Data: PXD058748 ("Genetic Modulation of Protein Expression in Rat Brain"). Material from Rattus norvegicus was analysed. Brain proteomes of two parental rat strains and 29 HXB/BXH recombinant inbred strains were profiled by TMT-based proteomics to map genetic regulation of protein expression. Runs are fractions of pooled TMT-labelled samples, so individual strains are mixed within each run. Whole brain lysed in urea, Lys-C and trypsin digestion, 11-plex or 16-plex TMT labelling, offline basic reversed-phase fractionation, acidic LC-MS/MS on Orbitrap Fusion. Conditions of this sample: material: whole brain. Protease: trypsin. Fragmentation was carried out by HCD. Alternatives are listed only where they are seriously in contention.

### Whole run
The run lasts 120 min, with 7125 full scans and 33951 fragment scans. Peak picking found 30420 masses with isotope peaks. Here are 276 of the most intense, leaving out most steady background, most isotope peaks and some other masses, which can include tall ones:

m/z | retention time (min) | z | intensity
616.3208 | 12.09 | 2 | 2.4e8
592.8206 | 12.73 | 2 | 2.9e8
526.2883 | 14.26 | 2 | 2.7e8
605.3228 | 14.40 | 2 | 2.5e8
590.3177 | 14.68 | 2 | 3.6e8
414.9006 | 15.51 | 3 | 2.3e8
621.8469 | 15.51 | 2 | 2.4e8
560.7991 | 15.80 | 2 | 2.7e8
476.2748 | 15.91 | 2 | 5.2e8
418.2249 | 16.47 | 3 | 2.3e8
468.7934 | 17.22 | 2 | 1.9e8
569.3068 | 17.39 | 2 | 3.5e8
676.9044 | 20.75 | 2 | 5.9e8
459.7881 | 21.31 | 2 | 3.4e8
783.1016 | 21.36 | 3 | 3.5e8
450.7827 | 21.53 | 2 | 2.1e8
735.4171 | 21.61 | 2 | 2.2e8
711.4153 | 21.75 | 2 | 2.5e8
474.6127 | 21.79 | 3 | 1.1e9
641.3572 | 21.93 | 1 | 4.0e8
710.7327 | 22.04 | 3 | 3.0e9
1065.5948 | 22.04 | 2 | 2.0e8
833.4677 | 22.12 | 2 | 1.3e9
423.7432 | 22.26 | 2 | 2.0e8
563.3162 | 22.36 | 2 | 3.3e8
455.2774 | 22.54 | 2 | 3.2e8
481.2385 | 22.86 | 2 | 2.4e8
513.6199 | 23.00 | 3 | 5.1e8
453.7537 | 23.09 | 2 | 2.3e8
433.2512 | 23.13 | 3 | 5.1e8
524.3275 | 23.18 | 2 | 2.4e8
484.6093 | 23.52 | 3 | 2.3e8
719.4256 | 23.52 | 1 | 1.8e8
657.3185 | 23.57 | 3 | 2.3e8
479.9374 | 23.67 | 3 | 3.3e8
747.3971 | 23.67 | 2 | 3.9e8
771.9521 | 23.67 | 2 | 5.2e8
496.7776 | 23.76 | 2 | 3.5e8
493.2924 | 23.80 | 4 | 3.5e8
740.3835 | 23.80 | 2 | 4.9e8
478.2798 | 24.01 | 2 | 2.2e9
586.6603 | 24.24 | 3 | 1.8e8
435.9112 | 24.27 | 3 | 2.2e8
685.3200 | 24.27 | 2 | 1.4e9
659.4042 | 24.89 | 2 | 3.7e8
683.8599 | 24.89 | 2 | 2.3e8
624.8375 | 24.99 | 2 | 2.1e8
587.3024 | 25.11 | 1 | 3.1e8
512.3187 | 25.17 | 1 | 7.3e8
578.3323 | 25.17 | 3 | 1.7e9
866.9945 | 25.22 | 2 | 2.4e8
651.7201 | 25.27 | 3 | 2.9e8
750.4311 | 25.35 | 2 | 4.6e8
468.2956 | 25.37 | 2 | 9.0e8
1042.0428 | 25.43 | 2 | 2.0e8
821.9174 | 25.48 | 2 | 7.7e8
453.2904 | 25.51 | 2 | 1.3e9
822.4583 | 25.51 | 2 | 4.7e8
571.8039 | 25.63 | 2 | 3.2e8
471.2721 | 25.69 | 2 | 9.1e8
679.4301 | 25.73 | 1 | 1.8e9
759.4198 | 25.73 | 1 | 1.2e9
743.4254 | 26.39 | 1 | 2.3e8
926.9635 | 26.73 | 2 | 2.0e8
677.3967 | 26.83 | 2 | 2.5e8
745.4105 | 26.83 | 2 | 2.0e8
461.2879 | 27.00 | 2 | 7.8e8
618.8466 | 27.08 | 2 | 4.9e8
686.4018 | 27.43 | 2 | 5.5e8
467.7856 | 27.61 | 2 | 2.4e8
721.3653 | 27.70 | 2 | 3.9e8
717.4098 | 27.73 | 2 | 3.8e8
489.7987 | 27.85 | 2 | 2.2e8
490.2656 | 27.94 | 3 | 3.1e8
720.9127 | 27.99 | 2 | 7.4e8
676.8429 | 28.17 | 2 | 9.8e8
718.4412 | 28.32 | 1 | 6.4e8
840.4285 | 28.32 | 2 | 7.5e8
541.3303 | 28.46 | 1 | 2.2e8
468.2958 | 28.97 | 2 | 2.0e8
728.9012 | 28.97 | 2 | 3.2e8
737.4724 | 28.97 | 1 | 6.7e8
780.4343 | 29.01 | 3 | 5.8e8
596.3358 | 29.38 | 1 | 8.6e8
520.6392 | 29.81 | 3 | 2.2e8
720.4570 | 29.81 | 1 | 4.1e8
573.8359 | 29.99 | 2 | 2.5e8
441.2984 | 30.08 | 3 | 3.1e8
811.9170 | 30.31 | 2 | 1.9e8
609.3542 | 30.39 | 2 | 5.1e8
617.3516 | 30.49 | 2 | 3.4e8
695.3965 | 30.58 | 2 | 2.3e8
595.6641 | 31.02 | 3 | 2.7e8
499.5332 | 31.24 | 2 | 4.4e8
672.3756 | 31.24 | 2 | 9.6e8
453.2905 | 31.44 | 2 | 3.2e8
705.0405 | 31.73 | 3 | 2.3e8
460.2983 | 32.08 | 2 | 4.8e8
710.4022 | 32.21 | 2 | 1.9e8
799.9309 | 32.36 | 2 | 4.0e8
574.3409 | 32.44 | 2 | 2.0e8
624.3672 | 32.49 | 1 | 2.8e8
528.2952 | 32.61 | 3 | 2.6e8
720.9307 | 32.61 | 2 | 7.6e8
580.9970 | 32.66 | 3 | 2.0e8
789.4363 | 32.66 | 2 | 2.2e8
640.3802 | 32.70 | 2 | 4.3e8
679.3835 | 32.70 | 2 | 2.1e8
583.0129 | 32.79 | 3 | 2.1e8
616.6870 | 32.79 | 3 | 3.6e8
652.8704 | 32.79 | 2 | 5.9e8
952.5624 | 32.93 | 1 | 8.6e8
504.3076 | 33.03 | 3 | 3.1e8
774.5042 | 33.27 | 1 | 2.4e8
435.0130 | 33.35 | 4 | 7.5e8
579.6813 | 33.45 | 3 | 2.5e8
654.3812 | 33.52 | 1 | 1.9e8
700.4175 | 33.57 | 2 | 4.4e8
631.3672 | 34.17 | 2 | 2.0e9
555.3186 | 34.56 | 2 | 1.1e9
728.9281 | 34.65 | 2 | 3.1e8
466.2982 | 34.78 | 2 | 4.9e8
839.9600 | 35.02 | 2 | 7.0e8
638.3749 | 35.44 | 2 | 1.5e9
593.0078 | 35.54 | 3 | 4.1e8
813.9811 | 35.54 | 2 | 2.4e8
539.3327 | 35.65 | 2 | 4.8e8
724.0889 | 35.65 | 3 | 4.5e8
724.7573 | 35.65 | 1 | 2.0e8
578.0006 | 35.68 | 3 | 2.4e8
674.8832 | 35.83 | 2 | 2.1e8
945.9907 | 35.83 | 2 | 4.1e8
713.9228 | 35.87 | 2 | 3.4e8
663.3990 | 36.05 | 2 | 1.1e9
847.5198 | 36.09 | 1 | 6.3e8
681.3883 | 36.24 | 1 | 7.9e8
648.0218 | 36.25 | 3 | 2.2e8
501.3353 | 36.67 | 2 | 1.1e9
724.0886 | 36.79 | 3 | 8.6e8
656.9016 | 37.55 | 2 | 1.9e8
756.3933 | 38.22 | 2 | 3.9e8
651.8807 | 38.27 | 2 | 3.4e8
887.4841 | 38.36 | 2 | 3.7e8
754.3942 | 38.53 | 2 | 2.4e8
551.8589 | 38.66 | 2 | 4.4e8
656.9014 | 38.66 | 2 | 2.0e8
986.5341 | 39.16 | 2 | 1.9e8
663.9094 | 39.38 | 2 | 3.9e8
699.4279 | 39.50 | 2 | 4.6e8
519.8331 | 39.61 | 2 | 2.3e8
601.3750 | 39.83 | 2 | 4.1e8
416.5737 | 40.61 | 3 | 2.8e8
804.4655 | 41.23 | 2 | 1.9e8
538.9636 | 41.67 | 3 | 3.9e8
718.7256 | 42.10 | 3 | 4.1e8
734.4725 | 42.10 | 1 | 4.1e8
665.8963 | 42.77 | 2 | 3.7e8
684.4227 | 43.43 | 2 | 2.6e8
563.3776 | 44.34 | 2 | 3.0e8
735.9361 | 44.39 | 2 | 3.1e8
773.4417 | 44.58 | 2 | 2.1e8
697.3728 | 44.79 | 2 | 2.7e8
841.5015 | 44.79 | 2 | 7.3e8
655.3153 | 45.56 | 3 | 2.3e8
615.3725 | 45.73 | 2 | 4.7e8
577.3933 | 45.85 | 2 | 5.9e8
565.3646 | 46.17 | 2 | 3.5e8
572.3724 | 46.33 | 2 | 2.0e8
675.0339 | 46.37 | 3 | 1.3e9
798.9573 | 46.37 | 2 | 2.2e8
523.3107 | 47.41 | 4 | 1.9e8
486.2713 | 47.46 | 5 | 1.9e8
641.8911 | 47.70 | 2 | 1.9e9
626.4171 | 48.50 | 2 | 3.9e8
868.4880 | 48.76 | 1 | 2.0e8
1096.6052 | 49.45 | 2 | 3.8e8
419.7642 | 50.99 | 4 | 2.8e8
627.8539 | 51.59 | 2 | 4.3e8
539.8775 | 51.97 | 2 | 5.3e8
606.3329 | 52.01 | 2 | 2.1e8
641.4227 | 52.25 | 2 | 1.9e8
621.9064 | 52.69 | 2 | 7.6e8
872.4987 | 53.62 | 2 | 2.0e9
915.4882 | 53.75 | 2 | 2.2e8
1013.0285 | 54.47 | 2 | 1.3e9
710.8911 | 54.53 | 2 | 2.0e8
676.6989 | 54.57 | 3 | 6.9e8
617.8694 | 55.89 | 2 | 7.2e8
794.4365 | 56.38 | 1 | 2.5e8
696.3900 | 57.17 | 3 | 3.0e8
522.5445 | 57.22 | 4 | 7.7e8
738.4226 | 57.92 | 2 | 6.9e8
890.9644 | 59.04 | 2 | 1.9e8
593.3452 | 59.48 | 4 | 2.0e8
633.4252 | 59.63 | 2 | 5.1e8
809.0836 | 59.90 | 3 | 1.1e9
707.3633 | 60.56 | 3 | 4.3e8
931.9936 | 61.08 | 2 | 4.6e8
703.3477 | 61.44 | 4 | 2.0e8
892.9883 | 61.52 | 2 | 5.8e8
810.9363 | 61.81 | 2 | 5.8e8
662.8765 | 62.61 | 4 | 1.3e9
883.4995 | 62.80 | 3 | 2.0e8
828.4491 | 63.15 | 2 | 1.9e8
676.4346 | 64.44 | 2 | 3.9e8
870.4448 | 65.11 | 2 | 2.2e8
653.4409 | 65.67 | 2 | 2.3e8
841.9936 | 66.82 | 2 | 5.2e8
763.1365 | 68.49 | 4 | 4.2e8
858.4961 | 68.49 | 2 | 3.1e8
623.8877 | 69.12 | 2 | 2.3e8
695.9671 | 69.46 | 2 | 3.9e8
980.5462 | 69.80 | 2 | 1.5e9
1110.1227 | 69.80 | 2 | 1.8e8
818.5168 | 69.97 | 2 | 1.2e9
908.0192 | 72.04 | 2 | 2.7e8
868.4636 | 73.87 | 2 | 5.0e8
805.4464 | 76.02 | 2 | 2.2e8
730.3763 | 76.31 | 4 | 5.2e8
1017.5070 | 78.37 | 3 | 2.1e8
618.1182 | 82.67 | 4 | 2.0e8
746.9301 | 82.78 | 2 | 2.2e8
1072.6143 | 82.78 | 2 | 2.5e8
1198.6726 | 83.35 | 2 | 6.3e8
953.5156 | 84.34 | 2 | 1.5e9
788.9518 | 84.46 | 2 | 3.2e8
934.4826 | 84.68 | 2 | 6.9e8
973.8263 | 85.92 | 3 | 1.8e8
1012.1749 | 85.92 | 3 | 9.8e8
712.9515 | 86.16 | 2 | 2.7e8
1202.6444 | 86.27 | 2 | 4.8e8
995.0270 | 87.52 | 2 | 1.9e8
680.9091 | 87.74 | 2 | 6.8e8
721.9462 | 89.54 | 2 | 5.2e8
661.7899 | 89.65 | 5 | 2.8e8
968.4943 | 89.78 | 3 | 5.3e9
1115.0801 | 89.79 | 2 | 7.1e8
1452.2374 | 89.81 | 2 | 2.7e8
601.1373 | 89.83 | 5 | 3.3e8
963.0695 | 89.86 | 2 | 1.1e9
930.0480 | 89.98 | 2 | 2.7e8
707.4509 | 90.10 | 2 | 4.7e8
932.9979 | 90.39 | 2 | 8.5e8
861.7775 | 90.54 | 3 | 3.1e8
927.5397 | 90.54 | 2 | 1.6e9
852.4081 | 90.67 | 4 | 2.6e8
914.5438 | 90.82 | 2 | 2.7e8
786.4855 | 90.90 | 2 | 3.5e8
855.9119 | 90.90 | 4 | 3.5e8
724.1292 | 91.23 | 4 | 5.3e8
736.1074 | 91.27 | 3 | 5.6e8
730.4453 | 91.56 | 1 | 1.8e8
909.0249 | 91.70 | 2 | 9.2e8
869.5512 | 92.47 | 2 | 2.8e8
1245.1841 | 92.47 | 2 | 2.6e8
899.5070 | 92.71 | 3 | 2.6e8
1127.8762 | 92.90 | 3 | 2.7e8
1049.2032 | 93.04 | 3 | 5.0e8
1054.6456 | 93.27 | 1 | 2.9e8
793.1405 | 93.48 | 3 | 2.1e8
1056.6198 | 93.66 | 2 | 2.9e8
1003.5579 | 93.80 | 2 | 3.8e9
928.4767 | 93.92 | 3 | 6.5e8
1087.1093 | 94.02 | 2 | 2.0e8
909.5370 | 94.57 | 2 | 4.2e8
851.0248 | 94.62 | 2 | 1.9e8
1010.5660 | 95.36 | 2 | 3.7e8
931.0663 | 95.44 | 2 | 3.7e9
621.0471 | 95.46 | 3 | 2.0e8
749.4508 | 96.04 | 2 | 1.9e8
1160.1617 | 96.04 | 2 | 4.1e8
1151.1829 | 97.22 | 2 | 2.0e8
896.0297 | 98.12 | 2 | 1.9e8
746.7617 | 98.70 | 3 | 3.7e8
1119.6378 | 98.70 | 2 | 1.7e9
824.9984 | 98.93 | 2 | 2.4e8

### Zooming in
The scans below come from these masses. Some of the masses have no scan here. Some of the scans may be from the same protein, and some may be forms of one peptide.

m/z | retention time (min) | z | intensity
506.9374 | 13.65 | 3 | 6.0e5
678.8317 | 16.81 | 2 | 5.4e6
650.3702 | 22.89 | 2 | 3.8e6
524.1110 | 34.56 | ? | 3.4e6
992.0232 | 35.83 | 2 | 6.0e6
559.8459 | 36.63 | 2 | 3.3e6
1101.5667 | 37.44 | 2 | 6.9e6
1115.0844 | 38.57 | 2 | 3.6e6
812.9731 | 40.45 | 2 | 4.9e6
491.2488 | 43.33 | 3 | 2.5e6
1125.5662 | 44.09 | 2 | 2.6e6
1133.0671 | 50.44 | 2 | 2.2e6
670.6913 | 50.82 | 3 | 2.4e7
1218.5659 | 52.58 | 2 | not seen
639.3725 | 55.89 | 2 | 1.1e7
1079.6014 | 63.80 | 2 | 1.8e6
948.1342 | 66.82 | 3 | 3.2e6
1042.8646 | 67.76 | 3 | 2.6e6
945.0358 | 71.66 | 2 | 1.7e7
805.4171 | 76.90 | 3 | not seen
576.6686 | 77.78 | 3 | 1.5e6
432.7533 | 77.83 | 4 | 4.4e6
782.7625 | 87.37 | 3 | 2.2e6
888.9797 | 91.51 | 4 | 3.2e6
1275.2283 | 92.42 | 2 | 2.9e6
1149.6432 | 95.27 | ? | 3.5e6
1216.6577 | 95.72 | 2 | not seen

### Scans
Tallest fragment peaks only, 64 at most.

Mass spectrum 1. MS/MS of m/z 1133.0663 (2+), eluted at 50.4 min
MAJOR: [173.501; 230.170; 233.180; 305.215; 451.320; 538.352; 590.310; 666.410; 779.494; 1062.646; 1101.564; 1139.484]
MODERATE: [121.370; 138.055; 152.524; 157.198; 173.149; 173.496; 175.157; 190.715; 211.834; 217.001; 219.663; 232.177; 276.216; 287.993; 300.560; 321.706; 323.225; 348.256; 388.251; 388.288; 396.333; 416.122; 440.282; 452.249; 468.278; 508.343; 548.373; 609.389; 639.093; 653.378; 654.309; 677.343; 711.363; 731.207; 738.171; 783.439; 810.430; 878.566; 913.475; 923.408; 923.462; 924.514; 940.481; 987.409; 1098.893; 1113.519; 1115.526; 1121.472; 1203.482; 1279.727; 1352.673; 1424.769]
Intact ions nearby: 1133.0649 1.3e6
Call: (+304.21)-M(+15.99)SDSMDTDPSVLGASK(+304.21)
Assignment confidence: 99%
Competing matches: -
Fragment ions: y8 = 1062.65, y1 = 451.32, y4 = 666.41, y2 = 538.35, b8-CH4SO = 1139.48, y5 = 779.49, tag ion = 305.22, b3-CH4SO = 590.31, b8 = 1203.48, b3 = 654.31, b6-CH4SO = 923.41, b1 = 452.25, y3 = 609.39, b6 = 987.41, b4-CH4SO = 677.34, y6 = 878.57

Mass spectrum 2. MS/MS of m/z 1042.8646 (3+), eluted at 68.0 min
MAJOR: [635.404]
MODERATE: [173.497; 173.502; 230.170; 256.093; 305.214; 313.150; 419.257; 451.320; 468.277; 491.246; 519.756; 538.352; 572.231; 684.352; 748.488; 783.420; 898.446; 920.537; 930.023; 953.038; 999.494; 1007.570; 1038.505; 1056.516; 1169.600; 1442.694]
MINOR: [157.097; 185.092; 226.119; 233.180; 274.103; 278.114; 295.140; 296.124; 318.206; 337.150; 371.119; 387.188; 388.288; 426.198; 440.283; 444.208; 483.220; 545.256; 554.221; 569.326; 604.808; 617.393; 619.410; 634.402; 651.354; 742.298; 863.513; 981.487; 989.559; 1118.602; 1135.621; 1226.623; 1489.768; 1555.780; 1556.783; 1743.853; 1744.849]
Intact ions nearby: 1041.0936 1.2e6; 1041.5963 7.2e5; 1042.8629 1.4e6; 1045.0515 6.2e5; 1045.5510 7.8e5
Call: (+304.21)-YTDVDTGLGTDLSM(+15.99)TTQSGDLPSK(+304.21)
Assignment confidence: 90%
Competing matches: -
Fragment ions: y3 = 635.40, y1 = 451.32, y4 = 748.49, b3 = 684.35, b7 = 1056.52, b5 = 898.45, b4 = 783.42, b1 = 468.28, y2 = 538.35, b8 = 1169.60, y6 = 920.54, tag ion = 305.21, y7 = 1007.57, b6 = 999.49, b11 = 1442.69, internal DTG-H2O = 256.09, b7-H2O = 1038.51, b2 = 569.33, internal PS = 185.09, y5 = 863.51, internal DTG = 274.10, a1 = 440.28, b12 13C = 1556.78, internal DTGL = 387.19, internal PS-CO = 157.10, b6-H2O = 981.49, b9 = 1226.62, y3-H2O = 617.39, y3++ = 318.21, y8 = 1135.62, y8-NH3 = 1118.60, y7-H2O = 989.56, b12 = 1555.78

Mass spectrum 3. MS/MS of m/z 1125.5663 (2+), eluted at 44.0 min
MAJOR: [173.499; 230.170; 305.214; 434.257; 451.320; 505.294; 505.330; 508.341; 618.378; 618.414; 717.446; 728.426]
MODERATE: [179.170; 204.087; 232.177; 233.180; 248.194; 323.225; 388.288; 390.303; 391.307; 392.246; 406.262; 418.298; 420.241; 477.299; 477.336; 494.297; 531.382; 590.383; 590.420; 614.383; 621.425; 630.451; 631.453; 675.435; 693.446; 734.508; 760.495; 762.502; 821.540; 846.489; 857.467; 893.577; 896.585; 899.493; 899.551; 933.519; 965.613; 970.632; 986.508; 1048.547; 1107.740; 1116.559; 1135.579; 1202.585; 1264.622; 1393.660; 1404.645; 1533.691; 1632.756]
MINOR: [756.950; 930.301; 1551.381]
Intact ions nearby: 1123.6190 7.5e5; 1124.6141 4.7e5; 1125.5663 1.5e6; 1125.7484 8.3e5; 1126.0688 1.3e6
Call: (+304.21)-EAIVESDSEEENYK(+304.21)
Assignment confidence: 99%
Competing matches: -
Fragment ions: b3 = 618.38, b2 = 505.29, b1 = 434.26, y1 = 451.32, tag ion = 305.21, b4 = 717.45, y3 = 728.43, y2 = 614.38, b5 = 846.49, y7 = 1202.59, b7 = 1048.55, a1 = 406.26, a3 = 590.38, y4 = 857.47, y5 = 986.51, y11 = 1632.76, a2 = 477.30, b9 = 1264.62, b6 = 933.52, y9 = 1404.65, y10 = 1533.69, p-H2O++ = 1116.56, b10 = 1393.66, b8 = 1135.58

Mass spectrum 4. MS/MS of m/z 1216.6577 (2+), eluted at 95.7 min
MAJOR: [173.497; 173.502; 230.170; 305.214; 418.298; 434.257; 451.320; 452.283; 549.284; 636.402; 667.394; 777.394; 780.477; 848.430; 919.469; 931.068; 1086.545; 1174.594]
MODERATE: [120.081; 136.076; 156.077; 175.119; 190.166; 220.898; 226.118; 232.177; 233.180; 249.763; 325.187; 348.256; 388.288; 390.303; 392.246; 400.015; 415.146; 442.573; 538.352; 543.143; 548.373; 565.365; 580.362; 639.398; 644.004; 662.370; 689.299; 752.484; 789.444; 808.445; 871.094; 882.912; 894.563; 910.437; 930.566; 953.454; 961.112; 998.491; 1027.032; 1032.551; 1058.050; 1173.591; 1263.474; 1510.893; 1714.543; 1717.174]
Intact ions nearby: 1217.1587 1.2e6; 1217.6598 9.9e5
Call: (+304.21)-EDIDAAIETYNLLSEK(+304.21)
Assignment confidence: 99%
Competing matches: -
Fragment ions: y1 = 451.32, tag ion = 305.21, b2 = 549.28, b4 = 777.39, b6 = 919.47, b1 = 434.26, y3 = 667.39, y4 = 780.48, b5 = 848.43, b7 = 1032.55, y2 = 580.36, b3 = 662.37, Y immonium = 136.08

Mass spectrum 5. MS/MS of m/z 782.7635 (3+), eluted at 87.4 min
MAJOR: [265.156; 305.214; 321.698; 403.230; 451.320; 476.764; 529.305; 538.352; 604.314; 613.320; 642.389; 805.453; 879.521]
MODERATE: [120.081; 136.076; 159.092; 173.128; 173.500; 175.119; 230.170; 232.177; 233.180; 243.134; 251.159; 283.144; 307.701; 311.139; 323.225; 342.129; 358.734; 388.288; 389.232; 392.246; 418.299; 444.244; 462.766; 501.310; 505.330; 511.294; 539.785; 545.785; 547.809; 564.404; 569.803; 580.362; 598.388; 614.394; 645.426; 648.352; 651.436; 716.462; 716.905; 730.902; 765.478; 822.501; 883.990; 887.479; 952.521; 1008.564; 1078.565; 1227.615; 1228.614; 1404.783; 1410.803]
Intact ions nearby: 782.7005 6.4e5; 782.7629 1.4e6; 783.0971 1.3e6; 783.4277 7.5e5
Call: (+304.21)-SHIYFWSLEGGNLSK(+304.21)
Assignment confidence: 99%
Competing matches: -
Fragment ions: y1 = 451.32, b4++ = 403.23, b2 = 529.31, b3++ = 321.70, y2 = 538.35, b5++ = 476.76, b3 = 642.39, b2++ = 265.16, b4 = 805.45, b7-H2O++ = 604.31, y6 = 879.52, tag ion = 305.21, b7++ = 613.32, W immonium = 159.09, y3 = 651.44, b5 = 952.52, Y immonium = 136.08, a3 = 614.39, y7 = 1008.56, F immonium = 120.08, b1 = 392.25, b6++ = 569.80, y4 = 765.48, a2 = 501.31, internal YF-CO = 283.14, internal LE = 243.13, y5 = 822.50, b2-H2O = 511.29, internal YF = 311.14

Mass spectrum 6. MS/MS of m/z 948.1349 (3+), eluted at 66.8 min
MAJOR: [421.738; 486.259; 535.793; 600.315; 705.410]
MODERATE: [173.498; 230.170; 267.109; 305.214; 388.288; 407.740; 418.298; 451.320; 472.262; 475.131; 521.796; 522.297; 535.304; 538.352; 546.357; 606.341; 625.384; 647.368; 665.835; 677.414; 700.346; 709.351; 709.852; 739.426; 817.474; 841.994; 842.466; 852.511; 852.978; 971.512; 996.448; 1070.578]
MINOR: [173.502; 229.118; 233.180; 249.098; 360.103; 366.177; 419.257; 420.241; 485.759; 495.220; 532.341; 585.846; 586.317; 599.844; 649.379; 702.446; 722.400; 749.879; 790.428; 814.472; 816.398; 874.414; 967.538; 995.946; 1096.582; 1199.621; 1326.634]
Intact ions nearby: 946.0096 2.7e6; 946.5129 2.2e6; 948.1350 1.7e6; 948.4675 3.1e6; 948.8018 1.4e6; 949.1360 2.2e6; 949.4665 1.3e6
Call: (+304.21)-TEAVHEVEMSVDDEDINSSK(+304.21)
Assignment confidence: 99%
Competing matches: -
Fragment ions: b6++ = 486.26, b4 = 705.41, b5++ = 421.74, b8++ = 600.32, b7++ = 535.79, b3 = 606.34, y4 = 739.43, y1 = 451.32, b10-H2O++ = 700.35, y2 = 538.35, y3 = 625.38, tag ion = 305.21, b9++ = 665.84, b2 = 535.30, b6 = 971.51, y5 = 852.51, internal HE = 267.11, b10++ 13C = 709.85, b15++ 13C = 996.45, b10++ = 709.35, b7 = 1070.58, a4 = 677.41, b5 = 842.47, internal DDED = 475.13, b15++ = 995.95, y6 = 967.54, y9 = 1326.63, internal HEVE = 495.22, internal DDE = 360.10, internal VHE = 366.18, internal HE-H2O = 249.10, y4-NH3 = 722.40, b11-H2O++ = 749.88, internal EV = 229.12, b8 = 1199.62, y7 = 1096.58, b12++ = 816.40, a5 = 814.47

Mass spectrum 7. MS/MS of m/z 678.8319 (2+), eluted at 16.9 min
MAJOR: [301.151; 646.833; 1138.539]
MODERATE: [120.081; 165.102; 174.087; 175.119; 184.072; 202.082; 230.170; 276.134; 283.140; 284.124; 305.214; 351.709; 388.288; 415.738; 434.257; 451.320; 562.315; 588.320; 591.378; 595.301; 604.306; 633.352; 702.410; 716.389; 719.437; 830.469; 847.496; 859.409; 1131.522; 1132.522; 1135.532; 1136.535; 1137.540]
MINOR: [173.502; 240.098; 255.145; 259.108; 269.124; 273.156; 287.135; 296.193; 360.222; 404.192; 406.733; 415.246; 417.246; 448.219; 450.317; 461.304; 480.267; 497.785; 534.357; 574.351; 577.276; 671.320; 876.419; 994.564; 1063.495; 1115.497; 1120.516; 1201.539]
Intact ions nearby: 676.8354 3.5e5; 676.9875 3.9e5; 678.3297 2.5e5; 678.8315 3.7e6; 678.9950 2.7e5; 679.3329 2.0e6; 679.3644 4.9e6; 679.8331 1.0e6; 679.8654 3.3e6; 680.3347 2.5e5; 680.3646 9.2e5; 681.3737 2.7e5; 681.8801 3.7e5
Call: (+304.21)-EQAM(+15.99)C(+57.02)LER
Assignment confidence: 90%
Competing matches: -
Fragment ions: p-CH4SO++ = 646.83, tag ion = 305.21, y1 = 175.12, b3 = 633.35, b1 = 434.26, y7-CH4SO = 859.41, b2 = 562.32, b4-CH4SO = 716.39, y3 = 417.25, y4 = 577.28, y2-NH3 = 287.14, b5-CH4SO = 876.42

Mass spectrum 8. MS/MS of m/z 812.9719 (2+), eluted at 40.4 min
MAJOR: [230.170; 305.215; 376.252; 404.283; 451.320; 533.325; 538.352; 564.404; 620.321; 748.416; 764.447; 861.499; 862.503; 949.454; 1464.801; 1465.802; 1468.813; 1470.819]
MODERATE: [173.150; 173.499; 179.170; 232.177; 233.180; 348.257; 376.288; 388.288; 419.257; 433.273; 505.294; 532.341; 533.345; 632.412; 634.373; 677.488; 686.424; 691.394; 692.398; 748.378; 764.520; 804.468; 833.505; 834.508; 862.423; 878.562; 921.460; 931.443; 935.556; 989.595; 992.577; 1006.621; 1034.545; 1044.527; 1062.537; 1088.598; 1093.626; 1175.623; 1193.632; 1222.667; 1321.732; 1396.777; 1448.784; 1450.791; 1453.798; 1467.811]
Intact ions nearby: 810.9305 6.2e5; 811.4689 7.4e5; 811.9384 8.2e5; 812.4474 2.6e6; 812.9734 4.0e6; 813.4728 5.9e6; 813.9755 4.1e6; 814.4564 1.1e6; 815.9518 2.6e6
Call: (+304.21)-VETGGLPESK(+304.21)
Assignment confidence: 99%
Competing matches: -
Fragment ions: y1 = 451.32, y4 = 764.45, tag ion = 305.22, b1 = 404.28, b5 = 748.42, b6 = 861.50, y2 = 538.35, b2 = 533.33, a1 = 376.29, a6 = 833.51, b3 = 634.37, p-NH3++ = 804.47, b4 = 691.39

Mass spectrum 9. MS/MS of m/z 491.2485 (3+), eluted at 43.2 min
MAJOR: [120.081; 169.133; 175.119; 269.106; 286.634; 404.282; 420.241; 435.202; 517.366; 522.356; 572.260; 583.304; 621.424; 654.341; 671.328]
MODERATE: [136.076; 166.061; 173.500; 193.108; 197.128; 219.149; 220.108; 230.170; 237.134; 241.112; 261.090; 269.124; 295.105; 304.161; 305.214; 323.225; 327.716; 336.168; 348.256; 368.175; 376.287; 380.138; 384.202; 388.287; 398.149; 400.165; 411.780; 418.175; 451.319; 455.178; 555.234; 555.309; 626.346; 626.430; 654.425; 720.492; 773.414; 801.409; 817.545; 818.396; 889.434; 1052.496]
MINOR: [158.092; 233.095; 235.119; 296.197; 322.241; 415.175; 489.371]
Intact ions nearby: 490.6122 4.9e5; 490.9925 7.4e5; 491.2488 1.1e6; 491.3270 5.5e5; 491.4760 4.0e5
Call: (+304.21)-DYAFVHMER
Assignment confidence: 99%
Competing matches: -
Fragment ions: b3 = 654.34, F immonium = 120.08, b1 = 420.24, y4 = 572.26, b2 = 583.30, y3 = 435.20, y1 = 175.12, y4++ = 286.63, y5 = 671.33, internal HM = 269.11, Y immonium = 136.08, b4 = 801.41, tag ion = 305.21, a3 = 626.35, y4-NH3 = 555.23, y6 = 818.40, a2 = 555.31, a4 = 773.41, internal VH = 237.13, y2 = 304.16, y3-NH3 = 418.18, internal FVH = 384.20, internal HME-H2O = 380.14, y7 = 889.43, internal ME = 261.09, internal HM-CO = 241.11, internal HME = 398.15, y8 = 1052.50, internal VHM = 368.18, y5++ = 336.17, internal ME-CO = 233.10, y1-NH3 = 158.09

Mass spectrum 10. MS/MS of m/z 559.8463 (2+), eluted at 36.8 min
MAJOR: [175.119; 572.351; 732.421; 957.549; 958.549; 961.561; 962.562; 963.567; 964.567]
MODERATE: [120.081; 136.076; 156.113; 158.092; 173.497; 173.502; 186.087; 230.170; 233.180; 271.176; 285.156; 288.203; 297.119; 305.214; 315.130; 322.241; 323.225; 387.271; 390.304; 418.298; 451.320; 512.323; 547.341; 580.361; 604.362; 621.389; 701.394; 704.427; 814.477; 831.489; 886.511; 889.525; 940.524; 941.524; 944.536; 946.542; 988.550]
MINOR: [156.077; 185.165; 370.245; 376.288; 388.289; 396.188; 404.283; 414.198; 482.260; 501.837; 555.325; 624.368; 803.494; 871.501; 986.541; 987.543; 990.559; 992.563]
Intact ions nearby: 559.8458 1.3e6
Call: (+304.21)-LEGQVLR
Assignment confidence: 99%
Competing matches: -
Fragment ions: y1 = 175.12, y5 = 572.35, b4 = 732.42, b5 = 831.49, y2-NH3 = 271.18, b1 = 418.30, b2 = 547.34, tag ion = 305.21, y1-NH3 = 158.09, b3 = 604.36, y2 = 288.20, internal EGQ = 315.13, y6 = 701.39, internal GQV = 285.16, internal EGQ-H2O = 297.12, a4 = 704.43, y3 = 387.27, a1 = 390.30, internal EGQV = 414.20, y5-NH3 = 555.33, a5 = 803.49, y3-NH3 = 370.25

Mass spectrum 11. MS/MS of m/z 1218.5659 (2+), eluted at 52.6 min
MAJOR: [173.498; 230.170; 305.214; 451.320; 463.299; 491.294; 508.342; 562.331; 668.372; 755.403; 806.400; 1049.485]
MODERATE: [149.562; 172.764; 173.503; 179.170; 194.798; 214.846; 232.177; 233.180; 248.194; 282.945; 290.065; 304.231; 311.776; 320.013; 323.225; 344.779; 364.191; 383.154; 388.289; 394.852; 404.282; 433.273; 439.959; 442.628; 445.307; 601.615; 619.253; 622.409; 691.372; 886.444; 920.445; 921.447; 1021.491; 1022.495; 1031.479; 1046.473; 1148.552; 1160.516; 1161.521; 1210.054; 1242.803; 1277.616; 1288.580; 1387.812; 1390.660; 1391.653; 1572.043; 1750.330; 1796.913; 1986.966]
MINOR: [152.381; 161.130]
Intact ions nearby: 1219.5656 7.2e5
Call: (+304.21)-WAEDNEVQNC(+57.02)MSC(+57.02)GK(+304.21)
Assignment confidence: 99%
Competing matches: -
Fragment ions: b1 = 491.29, tag ion = 305.21, b6 = 1049.49, y4 = 755.40, y2 = 508.34, a1 = 463.30, b4 = 806.40, b2 = 562.33, y1 = 451.32, y3 = 668.37, b7 = 1148.55, y6 = 1046.47, b3 = 691.37, y8 = 1288.58, y5 = 886.44, y7 = 1160.52, b9 13C = 1391.65, a6 = 1021.49, b9 = 1390.66, b5 = 920.45, p-NH3++ = 1210.05, b6-H2O = 1031.48

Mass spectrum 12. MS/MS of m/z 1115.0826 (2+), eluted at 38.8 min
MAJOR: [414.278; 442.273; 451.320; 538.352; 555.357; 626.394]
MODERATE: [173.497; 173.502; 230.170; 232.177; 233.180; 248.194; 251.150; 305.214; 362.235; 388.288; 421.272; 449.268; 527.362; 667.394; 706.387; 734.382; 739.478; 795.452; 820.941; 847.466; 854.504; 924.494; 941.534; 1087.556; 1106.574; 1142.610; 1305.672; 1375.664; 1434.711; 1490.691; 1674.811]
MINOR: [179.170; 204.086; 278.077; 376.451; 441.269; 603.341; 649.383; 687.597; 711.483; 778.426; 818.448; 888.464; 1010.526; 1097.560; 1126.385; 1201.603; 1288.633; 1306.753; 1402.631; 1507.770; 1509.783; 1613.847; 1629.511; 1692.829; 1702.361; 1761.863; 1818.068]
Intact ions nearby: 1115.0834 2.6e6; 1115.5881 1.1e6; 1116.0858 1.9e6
Call: (+304.21)-HLAIDSSNYEQESK(+304.21)
Assignment confidence: 99%
Competing matches: -
Fragment ions: b1 = 442.27, b3 = 626.39, b2 = 555.36, y1 = 451.32, a1 = 414.28, y2 = 538.35, b5 = 854.50, tag ion = 305.21, b4 = 739.48, y3 = 667.39, y9 = 1375.66, a2 = 527.36, y4 = 795.45, y5 = 924.49, y6 = 1087.56, y10 = 1490.69, y12 = 1674.81, b8 = 1142.61, p-NH3++ = 1106.57, b6 = 941.53, b9 = 1305.67, b10 = 1434.71, a4 = 711.48, y4-NH3 = 778.43, y3-H2O = 649.38, y8 = 1288.63, y7 = 1201.60

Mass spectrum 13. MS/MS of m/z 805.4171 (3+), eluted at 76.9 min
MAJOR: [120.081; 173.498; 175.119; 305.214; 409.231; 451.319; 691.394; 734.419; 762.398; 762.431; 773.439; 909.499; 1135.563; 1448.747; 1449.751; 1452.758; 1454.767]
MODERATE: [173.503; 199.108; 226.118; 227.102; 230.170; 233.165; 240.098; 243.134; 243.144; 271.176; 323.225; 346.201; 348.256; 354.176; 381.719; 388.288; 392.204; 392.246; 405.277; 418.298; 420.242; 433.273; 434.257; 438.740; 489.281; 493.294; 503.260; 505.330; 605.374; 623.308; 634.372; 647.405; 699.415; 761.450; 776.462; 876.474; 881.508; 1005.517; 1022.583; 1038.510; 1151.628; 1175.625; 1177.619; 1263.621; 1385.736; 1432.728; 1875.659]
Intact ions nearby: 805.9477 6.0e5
Call: (+304.21)-SLEGAFLEQPEFPQQPHR
Assignment confidence: 99%
Competing matches: -
Fragment ions: y9 = 1135.56, b5 = 762.43, y1 = 175.12, b6 = 909.50, F immonium = 120.08, b4 = 691.39, y3 = 409.23, y6 = 762.40, tag ion = 305.21, internal PE = 227.10, b3 = 634.37, b7 = 1022.58, b2 = 505.33, internal PE-CO = 199.11, internal QP = 226.12, a6 = 881.51, internal LE = 243.13, internal PQQ = 354.18, b8 = 1151.63, b1 = 392.25, y3-NH3 = 392.20, y8 = 1038.51, y10 = 1263.62, y10-H2O++ = 623.31

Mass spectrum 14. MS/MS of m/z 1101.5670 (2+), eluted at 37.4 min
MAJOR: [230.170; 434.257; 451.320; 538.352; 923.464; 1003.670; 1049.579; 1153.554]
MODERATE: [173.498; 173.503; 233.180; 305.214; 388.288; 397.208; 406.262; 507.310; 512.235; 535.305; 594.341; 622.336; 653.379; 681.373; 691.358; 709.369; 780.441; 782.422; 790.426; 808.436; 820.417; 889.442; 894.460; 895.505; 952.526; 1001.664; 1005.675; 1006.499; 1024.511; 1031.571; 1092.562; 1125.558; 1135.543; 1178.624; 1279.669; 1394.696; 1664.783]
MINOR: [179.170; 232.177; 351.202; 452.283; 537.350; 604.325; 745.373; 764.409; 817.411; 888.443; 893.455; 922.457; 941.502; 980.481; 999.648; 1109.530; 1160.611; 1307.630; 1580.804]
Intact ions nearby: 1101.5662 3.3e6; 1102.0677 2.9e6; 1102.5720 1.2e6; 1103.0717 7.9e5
Call: (+304.21)-ETSSVDTEPGLEDSK(+304.21)
Assignment confidence: 99%
Competing matches: -
Fragment ions: y7 = 1049.58, y2 = 538.35, b6 = 923.46, b1 = 434.26, b8 = 1153.55, y1 = 451.32, y3 = 653.38, tag ion = 305.21, b4 = 709.37, b2 = 535.31, b5 = 808.44, b7 = 1024.51, y4 = 782.42, b3 = 622.34, y9 = 1279.67, a8 = 1125.56, b8-H2O = 1135.54, p-H2O++ = 1092.56, b5-H2O = 790.43, y6 = 952.53, a1 = 406.26, y7-H2O = 1031.57, b4-H2O = 691.36, a4 = 681.37, a5 = 780.44, y10 = 1394.70, internal PGLED = 512.24, y8 = 1178.62, b13 = 1664.78, b7-H2O = 1006.50, y5 = 895.51, a3 = 594.34, internal EPGL = 397.21, a2 = 507.31, b10 = 1307.63, y4-H2O = 764.41, y8-H2O = 1160.61, b3-H2O = 604.33, y12 = 1580.80

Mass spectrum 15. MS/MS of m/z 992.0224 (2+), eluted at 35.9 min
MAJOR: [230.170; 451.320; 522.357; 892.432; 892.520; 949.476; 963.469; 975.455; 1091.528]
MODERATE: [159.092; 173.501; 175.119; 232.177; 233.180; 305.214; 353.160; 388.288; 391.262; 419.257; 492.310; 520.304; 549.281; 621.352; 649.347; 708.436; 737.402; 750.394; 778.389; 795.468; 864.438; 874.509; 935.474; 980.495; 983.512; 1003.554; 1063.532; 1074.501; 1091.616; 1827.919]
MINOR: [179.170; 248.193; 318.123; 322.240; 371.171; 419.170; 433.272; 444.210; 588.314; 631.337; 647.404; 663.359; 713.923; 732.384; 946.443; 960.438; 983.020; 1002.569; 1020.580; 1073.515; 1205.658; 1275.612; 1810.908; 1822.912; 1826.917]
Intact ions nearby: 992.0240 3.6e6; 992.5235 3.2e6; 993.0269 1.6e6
Call: (+304.21)-NTEENAQPSWAK(+304.21)
Assignment confidence: 99%
Competing matches: -
Fragment ions: y5 = 892.52, y1 = 451.32, b7 = 1091.53, y2 = 522.36, b6 = 963.47, b5 = 892.43, b4 = 778.39, b1 = 419.26, tag ion = 305.21, b3 = 649.35, y3 = 708.44, a7 = 1063.53, b7-NH3 = 1074.50, b2 = 520.30, y6-NH3 = 1003.55, a6 = 935.47, y4 = 795.47, a5 = 864.44, W immonium = 159.09, p-NH3++ = 983.51, y7 = 1091.62, a4 = 750.39, a3 = 621.35, y5-H2O = 874.51, a1 = 391.26, internal PSW-H2O = 353.16, a2 = 492.31, b9 = 1275.61, internal PSW = 371.17, b6-NH3 = 946.44, y6-H2O = 1002.57, p-H2O++ = 983.02, b7-H2O = 1073.52, y8 = 1205.66, b3-H2O = 631.34, y6 = 1020.58

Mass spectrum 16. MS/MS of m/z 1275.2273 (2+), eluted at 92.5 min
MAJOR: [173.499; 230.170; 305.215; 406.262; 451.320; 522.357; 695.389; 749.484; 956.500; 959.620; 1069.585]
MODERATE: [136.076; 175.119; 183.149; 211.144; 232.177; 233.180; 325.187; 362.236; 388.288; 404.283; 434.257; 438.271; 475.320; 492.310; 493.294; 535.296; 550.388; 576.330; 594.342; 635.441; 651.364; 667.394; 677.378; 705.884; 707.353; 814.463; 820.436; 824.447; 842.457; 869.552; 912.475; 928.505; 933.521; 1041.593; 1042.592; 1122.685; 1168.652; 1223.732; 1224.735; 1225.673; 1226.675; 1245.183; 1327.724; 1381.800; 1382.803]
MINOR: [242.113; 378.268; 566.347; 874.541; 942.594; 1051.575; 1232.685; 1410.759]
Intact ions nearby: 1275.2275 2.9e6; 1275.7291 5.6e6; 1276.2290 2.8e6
Call: (+304.21)-TSTTFNIVGTTYPINLAK(+304.21)
Assignment confidence: 99%
Competing matches: -
Fragment ions: y1 = 451.32, b6 = 956.50, y6 = 959.62, y2 = 522.36, b7 = 1069.59, b1 = 406.26, tag ion = 305.22, b4 = 695.39, y4 = 749.48, b3 = 594.34, internal PIN = 325.19, y3 = 635.44, b8 = 1168.65, b5 = 842.46, b2 = 493.29, b4-H2O = 677.38, a6 = 928.51, a5 = 814.46, y10 13C = 1382.80, internal PI-CO = 183.15, internal PINL = 438.27, y7 = 1122.69, internal PI = 211.14, b3-H2O = 576.33, y10 = 1381.80, y8 13C = 1224.74, a7 = 1041.59, b9 13C = 1226.68, Y immonium = 136.08, a4 = 667.39, b5-H2O = 824.45, y8 = 1223.73, b9 = 1225.67, a3 = 566.35, a1 = 378.27, b7-H2O = 1051.58, y6-NH3 = 942.59

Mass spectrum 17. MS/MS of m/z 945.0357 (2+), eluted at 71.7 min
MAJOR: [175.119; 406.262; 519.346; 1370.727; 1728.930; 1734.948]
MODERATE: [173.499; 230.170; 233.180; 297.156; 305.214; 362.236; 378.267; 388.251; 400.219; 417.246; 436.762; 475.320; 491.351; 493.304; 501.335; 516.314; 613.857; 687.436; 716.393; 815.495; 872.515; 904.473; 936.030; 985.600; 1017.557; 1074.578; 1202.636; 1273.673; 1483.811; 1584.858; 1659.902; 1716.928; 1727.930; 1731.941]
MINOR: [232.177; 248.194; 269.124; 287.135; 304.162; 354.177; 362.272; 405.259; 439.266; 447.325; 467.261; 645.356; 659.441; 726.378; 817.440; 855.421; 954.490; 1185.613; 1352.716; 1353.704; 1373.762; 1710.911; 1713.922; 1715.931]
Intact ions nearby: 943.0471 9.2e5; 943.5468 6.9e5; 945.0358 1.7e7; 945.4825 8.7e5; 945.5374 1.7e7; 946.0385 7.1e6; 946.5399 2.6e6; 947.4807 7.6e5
Call: (+304.21)-TLPAQGLSTAEVLER
Assignment confidence: 99%
Competing matches: -
Fragment ions: b1 = 406.26, y13 = 1370.73, b2 = 519.35, y1 = 175.12, y4 = 516.31, a2 = 491.35, y10 = 1074.58, y14 = 1483.81, tag ion = 305.21, a1 = 378.27, b2-H2O = 501.34, y8 = 904.47, b4 = 687.44, b6 = 872.52, b5 = 815.50, y11 = 1202.64, internal PAQ = 297.16, y12 = 1273.67, b7 = 985.60, y6 = 716.39, p-H2O++ = 936.03, y3-NH3 = 400.22, y3 = 417.25, y9 = 1017.56, y7 = 817.44, internal PAQGL = 467.26, y13-NH3 = 1353.70, internal PAQG = 354.18, b11 = 1373.76, y2-NH3 = 287.14, y11-NH3 = 1185.61, a4 = 659.44, y2 = 304.16, y5 = 645.36, y13-H2O = 1352.72

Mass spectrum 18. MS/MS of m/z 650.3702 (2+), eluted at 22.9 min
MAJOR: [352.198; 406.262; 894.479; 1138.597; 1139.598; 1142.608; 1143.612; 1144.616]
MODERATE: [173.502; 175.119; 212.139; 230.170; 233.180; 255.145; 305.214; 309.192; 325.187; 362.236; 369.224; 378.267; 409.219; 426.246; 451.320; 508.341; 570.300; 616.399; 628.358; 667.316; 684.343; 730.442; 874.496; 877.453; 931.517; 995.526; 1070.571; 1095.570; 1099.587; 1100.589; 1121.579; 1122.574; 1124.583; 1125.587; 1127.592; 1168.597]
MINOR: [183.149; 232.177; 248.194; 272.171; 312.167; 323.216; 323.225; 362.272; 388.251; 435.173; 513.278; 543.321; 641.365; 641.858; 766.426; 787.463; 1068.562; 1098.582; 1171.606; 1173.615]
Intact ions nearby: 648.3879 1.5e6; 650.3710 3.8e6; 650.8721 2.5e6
Call: (+304.21)-TPLNGSGPPR
Assignment confidence: 99%
Competing matches: -
Fragment ions: y9 = 894.48, b1 = 406.26, y3-NH3 = 352.20, y3 = 369.22, tag ion = 305.21, b7 = 931.52, a1 = 378.27, y4-NH3 = 409.22, y1 = 175.12, y9-NH3 = 877.45, b3 = 616.40, y2-NH3 = 255.15, y4 = 426.25, y7 = 684.34, y6 = 570.30, internal PLN = 325.19, y7-NH3 = 667.32, b6 = 874.50, b4 = 730.44, y5 = 513.28, p-H2O++ = 641.37, y2 = 272.17, b5 = 787.46, p-NH3++ = 641.86

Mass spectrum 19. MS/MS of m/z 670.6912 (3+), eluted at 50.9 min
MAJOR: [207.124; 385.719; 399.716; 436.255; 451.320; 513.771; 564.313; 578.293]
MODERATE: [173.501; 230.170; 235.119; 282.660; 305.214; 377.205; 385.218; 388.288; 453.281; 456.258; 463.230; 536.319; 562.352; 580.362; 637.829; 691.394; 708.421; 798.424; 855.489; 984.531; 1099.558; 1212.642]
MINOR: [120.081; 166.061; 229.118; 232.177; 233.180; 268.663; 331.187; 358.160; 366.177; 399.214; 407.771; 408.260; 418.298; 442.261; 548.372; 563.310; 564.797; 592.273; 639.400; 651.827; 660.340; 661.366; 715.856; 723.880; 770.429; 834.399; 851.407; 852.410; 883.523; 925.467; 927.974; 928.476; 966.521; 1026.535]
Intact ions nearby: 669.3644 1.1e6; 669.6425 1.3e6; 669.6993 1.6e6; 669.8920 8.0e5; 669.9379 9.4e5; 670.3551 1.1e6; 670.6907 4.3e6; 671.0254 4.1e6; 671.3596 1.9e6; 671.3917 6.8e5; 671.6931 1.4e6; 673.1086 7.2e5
Call: (+304.21)-MQPHLDEFQEK(+304.21)
Assignment confidence: 99%
Competing matches: -
Fragment ions: b2 = 564.31, b6++ = 513.77, b4++ = 399.72, b1 = 436.26, internal PH-CO = 207.12, y1 = 451.32, b7++ = 578.29, y2 = 580.36, internal PH = 235.12, y3 = 708.42, y6 = 1099.56, y4 = 855.49, tag ion = 305.21, internal PHLD = 463.23, a2 = 536.32, b5++ = 456.26, y3-NH3 = 691.39, b4 = 798.42, y5 = 984.53, y2-H2O = 562.35, y7 = 1212.64, a1 = 408.26, y9++ = 723.88, b3 = 661.37, internal HLD = 366.18, b8++ = 651.83, F immonium = 120.08, internal PHLDE = 592.27, a4 = 770.43, b9++ = 715.86, internal LDE = 358.16, internal LD = 229.12, b6 = 1026.54, y5-H2O = 966.52

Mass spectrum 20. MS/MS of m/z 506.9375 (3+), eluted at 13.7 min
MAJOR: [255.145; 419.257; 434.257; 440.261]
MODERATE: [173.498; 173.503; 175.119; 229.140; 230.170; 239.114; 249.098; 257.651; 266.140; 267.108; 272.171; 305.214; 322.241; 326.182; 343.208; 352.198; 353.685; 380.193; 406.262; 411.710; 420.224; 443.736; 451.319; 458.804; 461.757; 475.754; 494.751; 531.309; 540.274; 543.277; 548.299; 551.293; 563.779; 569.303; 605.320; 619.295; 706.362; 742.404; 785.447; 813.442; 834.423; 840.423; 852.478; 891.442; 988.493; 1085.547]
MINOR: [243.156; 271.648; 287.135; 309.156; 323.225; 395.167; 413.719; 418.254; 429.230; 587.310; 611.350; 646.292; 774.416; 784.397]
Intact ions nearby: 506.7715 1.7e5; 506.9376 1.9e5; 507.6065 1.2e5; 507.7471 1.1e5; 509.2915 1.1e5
Call: (+304.21)-EPPGGAHEPAPR
Assignment confidence: 99%
Competing matches: -
Fragment ions: y4 = 440.26, b1 = 434.26, y2-NH3 = 255.15, tag ion = 305.21, y10++ = 494.75, y11++ = 543.28, y1 = 175.12, b6 = 813.44, y5 = 569.30, y9 = 891.44, b2 = 531.31, internal HE = 267.11, internal PPGGA = 380.19, y10 = 988.49, internal HE-CO = 239.11, y11 = 1085.55, a1 = 406.26, b5 = 742.40, y6 = 706.36, y3 = 343.21, internal HE-H2O = 249.10, y2 = 272.17, y6++ = 353.69, y5-H2O = 551.29, a6 = 785.45, b8++ = 540.27, b7++ = 475.75, y3-NH3 = 326.18, y8 = 834.42, internal PPGG = 309.16, internal GAHE = 395.17

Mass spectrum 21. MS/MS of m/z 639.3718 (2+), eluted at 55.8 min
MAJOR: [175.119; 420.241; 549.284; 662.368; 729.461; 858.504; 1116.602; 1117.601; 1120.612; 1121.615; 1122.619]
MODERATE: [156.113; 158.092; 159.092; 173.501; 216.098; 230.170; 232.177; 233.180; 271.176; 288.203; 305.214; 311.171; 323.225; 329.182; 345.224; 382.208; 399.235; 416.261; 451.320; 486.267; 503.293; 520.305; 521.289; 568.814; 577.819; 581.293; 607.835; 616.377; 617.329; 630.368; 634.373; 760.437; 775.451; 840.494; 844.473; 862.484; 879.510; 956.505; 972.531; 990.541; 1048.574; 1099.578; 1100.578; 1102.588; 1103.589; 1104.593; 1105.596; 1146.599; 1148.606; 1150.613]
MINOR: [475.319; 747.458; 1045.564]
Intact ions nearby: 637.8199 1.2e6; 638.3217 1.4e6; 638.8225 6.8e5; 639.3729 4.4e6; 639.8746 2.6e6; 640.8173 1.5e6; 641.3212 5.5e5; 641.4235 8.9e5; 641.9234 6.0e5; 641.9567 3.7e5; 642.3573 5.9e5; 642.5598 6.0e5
Call: (+304.21)-DELLSQIR
Assignment confidence: 99%
Competing matches: -
Fragment ions: y7 = 858.50, y1 = 175.12, b3 = 662.37, y6 = 729.46, b1 = 420.24, b2 = 549.28, b4 = 775.45, y2-NH3 = 271.18, y1-NH3 = 158.09, y4 = 503.29, b5 = 862.48, internal SQ = 216.10, y2 = 288.20, tag ion = 305.21, b5-H2O = 844.47, b6 = 990.54, p-H2O++ = 630.37, y4-NH3 = 486.27, b6-H2O = 972.53, y3 = 416.26, internal LSQ = 329.18, y5 = 616.38, y3-NH3 = 399.24, internal LSQ-H2O = 311.17, y7-H2O = 840.49, a2 = 521.29, a3 = 634.37, a4 = 747.46

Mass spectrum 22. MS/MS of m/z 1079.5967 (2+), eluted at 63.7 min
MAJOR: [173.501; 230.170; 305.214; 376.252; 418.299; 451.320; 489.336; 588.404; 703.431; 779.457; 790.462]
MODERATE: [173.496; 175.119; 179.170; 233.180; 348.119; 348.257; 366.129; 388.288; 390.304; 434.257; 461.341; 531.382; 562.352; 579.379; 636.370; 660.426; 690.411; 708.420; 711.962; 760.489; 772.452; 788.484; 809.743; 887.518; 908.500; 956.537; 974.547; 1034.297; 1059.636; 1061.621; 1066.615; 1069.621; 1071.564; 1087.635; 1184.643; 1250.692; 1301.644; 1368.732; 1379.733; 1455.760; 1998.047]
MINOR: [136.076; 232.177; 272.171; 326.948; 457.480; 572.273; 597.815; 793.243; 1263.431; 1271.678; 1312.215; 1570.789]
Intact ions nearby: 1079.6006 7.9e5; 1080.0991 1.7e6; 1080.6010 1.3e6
Call: (+304.21)-AIVDSPSIYEAEQK(+304.21)
Assignment confidence: 99%
Competing matches: -
Fragment ions: b1 = 376.25, b2 = 489.34, b4 = 703.43, tag ion = 305.21, y1 = 451.32, b3 = 588.40, b5 = 790.46, y4 = 779.46, y3 = 708.42, a1 = 348.26, y2 = 579.38, y9 = 1368.73, y5 = 908.50, y6 = 1071.56, y10 = 1455.76, b7 = 974.55, a2 = 461.34, y2-NH3 = 562.35, b8 = 1087.64, b8-H2O = 1069.62, b7-H2O = 956.54, b10 = 1379.73, b9 = 1250.69, b6 = 887.52, a8 = 1059.64, y3-H2O = 690.41, b5-H2O = 772.45, y7 = 1184.64, y8 = 1271.68, y11 = 1570.79, Y immonium = 136.08

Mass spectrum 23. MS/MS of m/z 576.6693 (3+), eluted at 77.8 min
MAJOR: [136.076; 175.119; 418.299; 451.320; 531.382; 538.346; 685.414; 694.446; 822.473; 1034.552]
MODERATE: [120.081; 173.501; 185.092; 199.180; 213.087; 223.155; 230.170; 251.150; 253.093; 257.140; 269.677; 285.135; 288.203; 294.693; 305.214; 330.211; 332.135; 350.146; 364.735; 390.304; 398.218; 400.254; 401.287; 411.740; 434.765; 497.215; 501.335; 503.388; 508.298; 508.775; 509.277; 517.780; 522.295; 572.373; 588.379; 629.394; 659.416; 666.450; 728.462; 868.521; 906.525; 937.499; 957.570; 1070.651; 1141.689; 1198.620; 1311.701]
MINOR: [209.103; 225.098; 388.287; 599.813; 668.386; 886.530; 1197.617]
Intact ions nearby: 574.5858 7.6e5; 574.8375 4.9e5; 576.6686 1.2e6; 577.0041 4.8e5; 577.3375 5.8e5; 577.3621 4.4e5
Call: (+304.21)-LLYPDHFHLLR
Assignment confidence: 99%
Competing matches: -
Fragment ions: b2 = 531.38, b1 = 418.30, Y immonium = 136.08, y4 = 538.35, y5 = 685.41, y1 = 175.12, b3 = 694.45, y6 = 822.47, y8 = 1034.55, internal HF = 285.14, a1 = 390.30, y6++ = 411.74, b5 = 906.53, y3 = 401.29, tag ion = 305.21, y8++ = 517.78, internal HL = 251.15, internal HF-CO = 257.14, b6++ = 522.30, y2 = 288.20, internal PDH = 350.15, internal FHL = 398.22, y7 = 937.50, a3 = 666.45, internal PD = 213.09, F immonium = 120.08, internal HL-CO = 223.16, a2 = 503.39, y4++ = 269.68, internal DH = 253.09, y8-H2O++ 13C = 509.28, y8-H2O++ = 508.78, internal PDHF = 497.22, internal PD-CO = 185.09, internal DH-CO = 225.10, y5-NH3 = 668.39, y9 = 1197.62

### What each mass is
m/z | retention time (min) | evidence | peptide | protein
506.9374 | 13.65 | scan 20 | (+304.21)-EPPGGAHEPAPR | Cacna1a
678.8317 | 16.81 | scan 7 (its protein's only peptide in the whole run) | (+304.21)-EQAM(+15.99)C(+57.02)LER | Adcyap1r1 (rests on one peptide)
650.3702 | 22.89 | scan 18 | (+304.21)-TPLNGSGPPR | Eml2
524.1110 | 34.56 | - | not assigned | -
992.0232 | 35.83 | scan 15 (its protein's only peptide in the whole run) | (+304.21)-NTEENAQPSWAK(+304.21) | Mboat2 (rests on one peptide)
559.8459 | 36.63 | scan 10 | (+304.21)-LEGQVLR | Lrrfip2
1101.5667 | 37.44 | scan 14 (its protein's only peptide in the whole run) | (+304.21)-ETSSVDTEPGLEDSK(+304.21) | Ahi1 (rests on one peptide)
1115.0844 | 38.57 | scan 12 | (+304.21)-HLAIDSSNYEQESK(+304.21) | Grm3
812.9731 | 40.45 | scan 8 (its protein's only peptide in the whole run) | (+304.21)-VETGGLPESK(+304.21) | Larp7 (rests on one peptide)
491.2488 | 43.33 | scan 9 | (+304.21)-DYAFVHMER | Rbm4b
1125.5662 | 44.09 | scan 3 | (+304.21)-EAIVESDSEEENYK(+304.21) | Vps13a
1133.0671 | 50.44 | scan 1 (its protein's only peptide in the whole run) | (+304.21)-M(+15.99)SDSMDTDPSVLGASK(+304.21) | Rab3b (rests on one peptide)
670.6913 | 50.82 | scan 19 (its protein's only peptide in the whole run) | (+304.21)-MQPHLDEFQEK(+304.21) | Apoa1 (rests on one peptide)
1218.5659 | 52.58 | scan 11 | (+304.21)-WAEDNEVQNC(+57.02)MSC(+57.02)GK(+304.21) | Eea1
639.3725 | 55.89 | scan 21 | (+304.21)-DELLSQIR | Lrrfip2
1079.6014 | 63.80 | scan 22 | (+304.21)-AIVDSPSIYEAEQK(+304.21) | Adgrl2
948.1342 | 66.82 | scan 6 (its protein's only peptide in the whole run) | (+304.21)-TEAVHEVEMSVDDEDINSSK(+304.21) | Anln (rests on one peptide)
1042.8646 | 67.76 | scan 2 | (+304.21)-YTDVDTGLGTDLSM(+15.99)TTQSGDLPSK(+304.21) | Cacna1a
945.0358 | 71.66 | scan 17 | (+304.21)-TLPAQGLSTAEVLER | Sgpl1
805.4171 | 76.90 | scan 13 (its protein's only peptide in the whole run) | (+304.21)-SLEGAFLEQPEFPQQPHR | Rimbp2 (rests on one peptide)
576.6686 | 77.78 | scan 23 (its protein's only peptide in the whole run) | (+304.21)-LLYPDHFHLLR | Ppp5c (rests on one peptide)
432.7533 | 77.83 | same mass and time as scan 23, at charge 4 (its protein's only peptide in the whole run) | (+304.21)-LLYPDHFHLLR | Ppp5c (rests on one peptide)
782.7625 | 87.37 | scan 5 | (+304.21)-SHIYFWSLEGGNLSK(+304.21) | Eml2
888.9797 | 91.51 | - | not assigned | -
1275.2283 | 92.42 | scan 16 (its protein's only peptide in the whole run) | (+304.21)-TSTTFNIVGTTYPINLAK(+304.21) | Gabra3 (rests on one peptide)
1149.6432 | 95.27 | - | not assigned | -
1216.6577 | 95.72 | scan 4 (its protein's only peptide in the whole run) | (+304.21)-EDIDAAIETYNLLSEK(+304.21) | Rrm1 (rests on one peptide)

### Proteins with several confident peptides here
- Scans 2 and 20: 2 peptides of Voltage-dependent P/Q-type calcium channel subunit alpha (Cacna1a, A0A0G2JXK1). These scans cover residues 2212-2235 and 2396-2407 of its 2458 residues.
- Scans 5 and 18: 2 peptides of EMAP like 2 (Eml2, A0A8L2QPN8). These scans cover residues 134-143 and 419-433 of its 841 residues.
- Scans 10 and 21: 2 peptides of Leucine-rich repeat flightless-interacting protein 2 (Lrrfip2, Q4V7E8). These scans cover residues 294-301 and 370-376 of its 437 residues.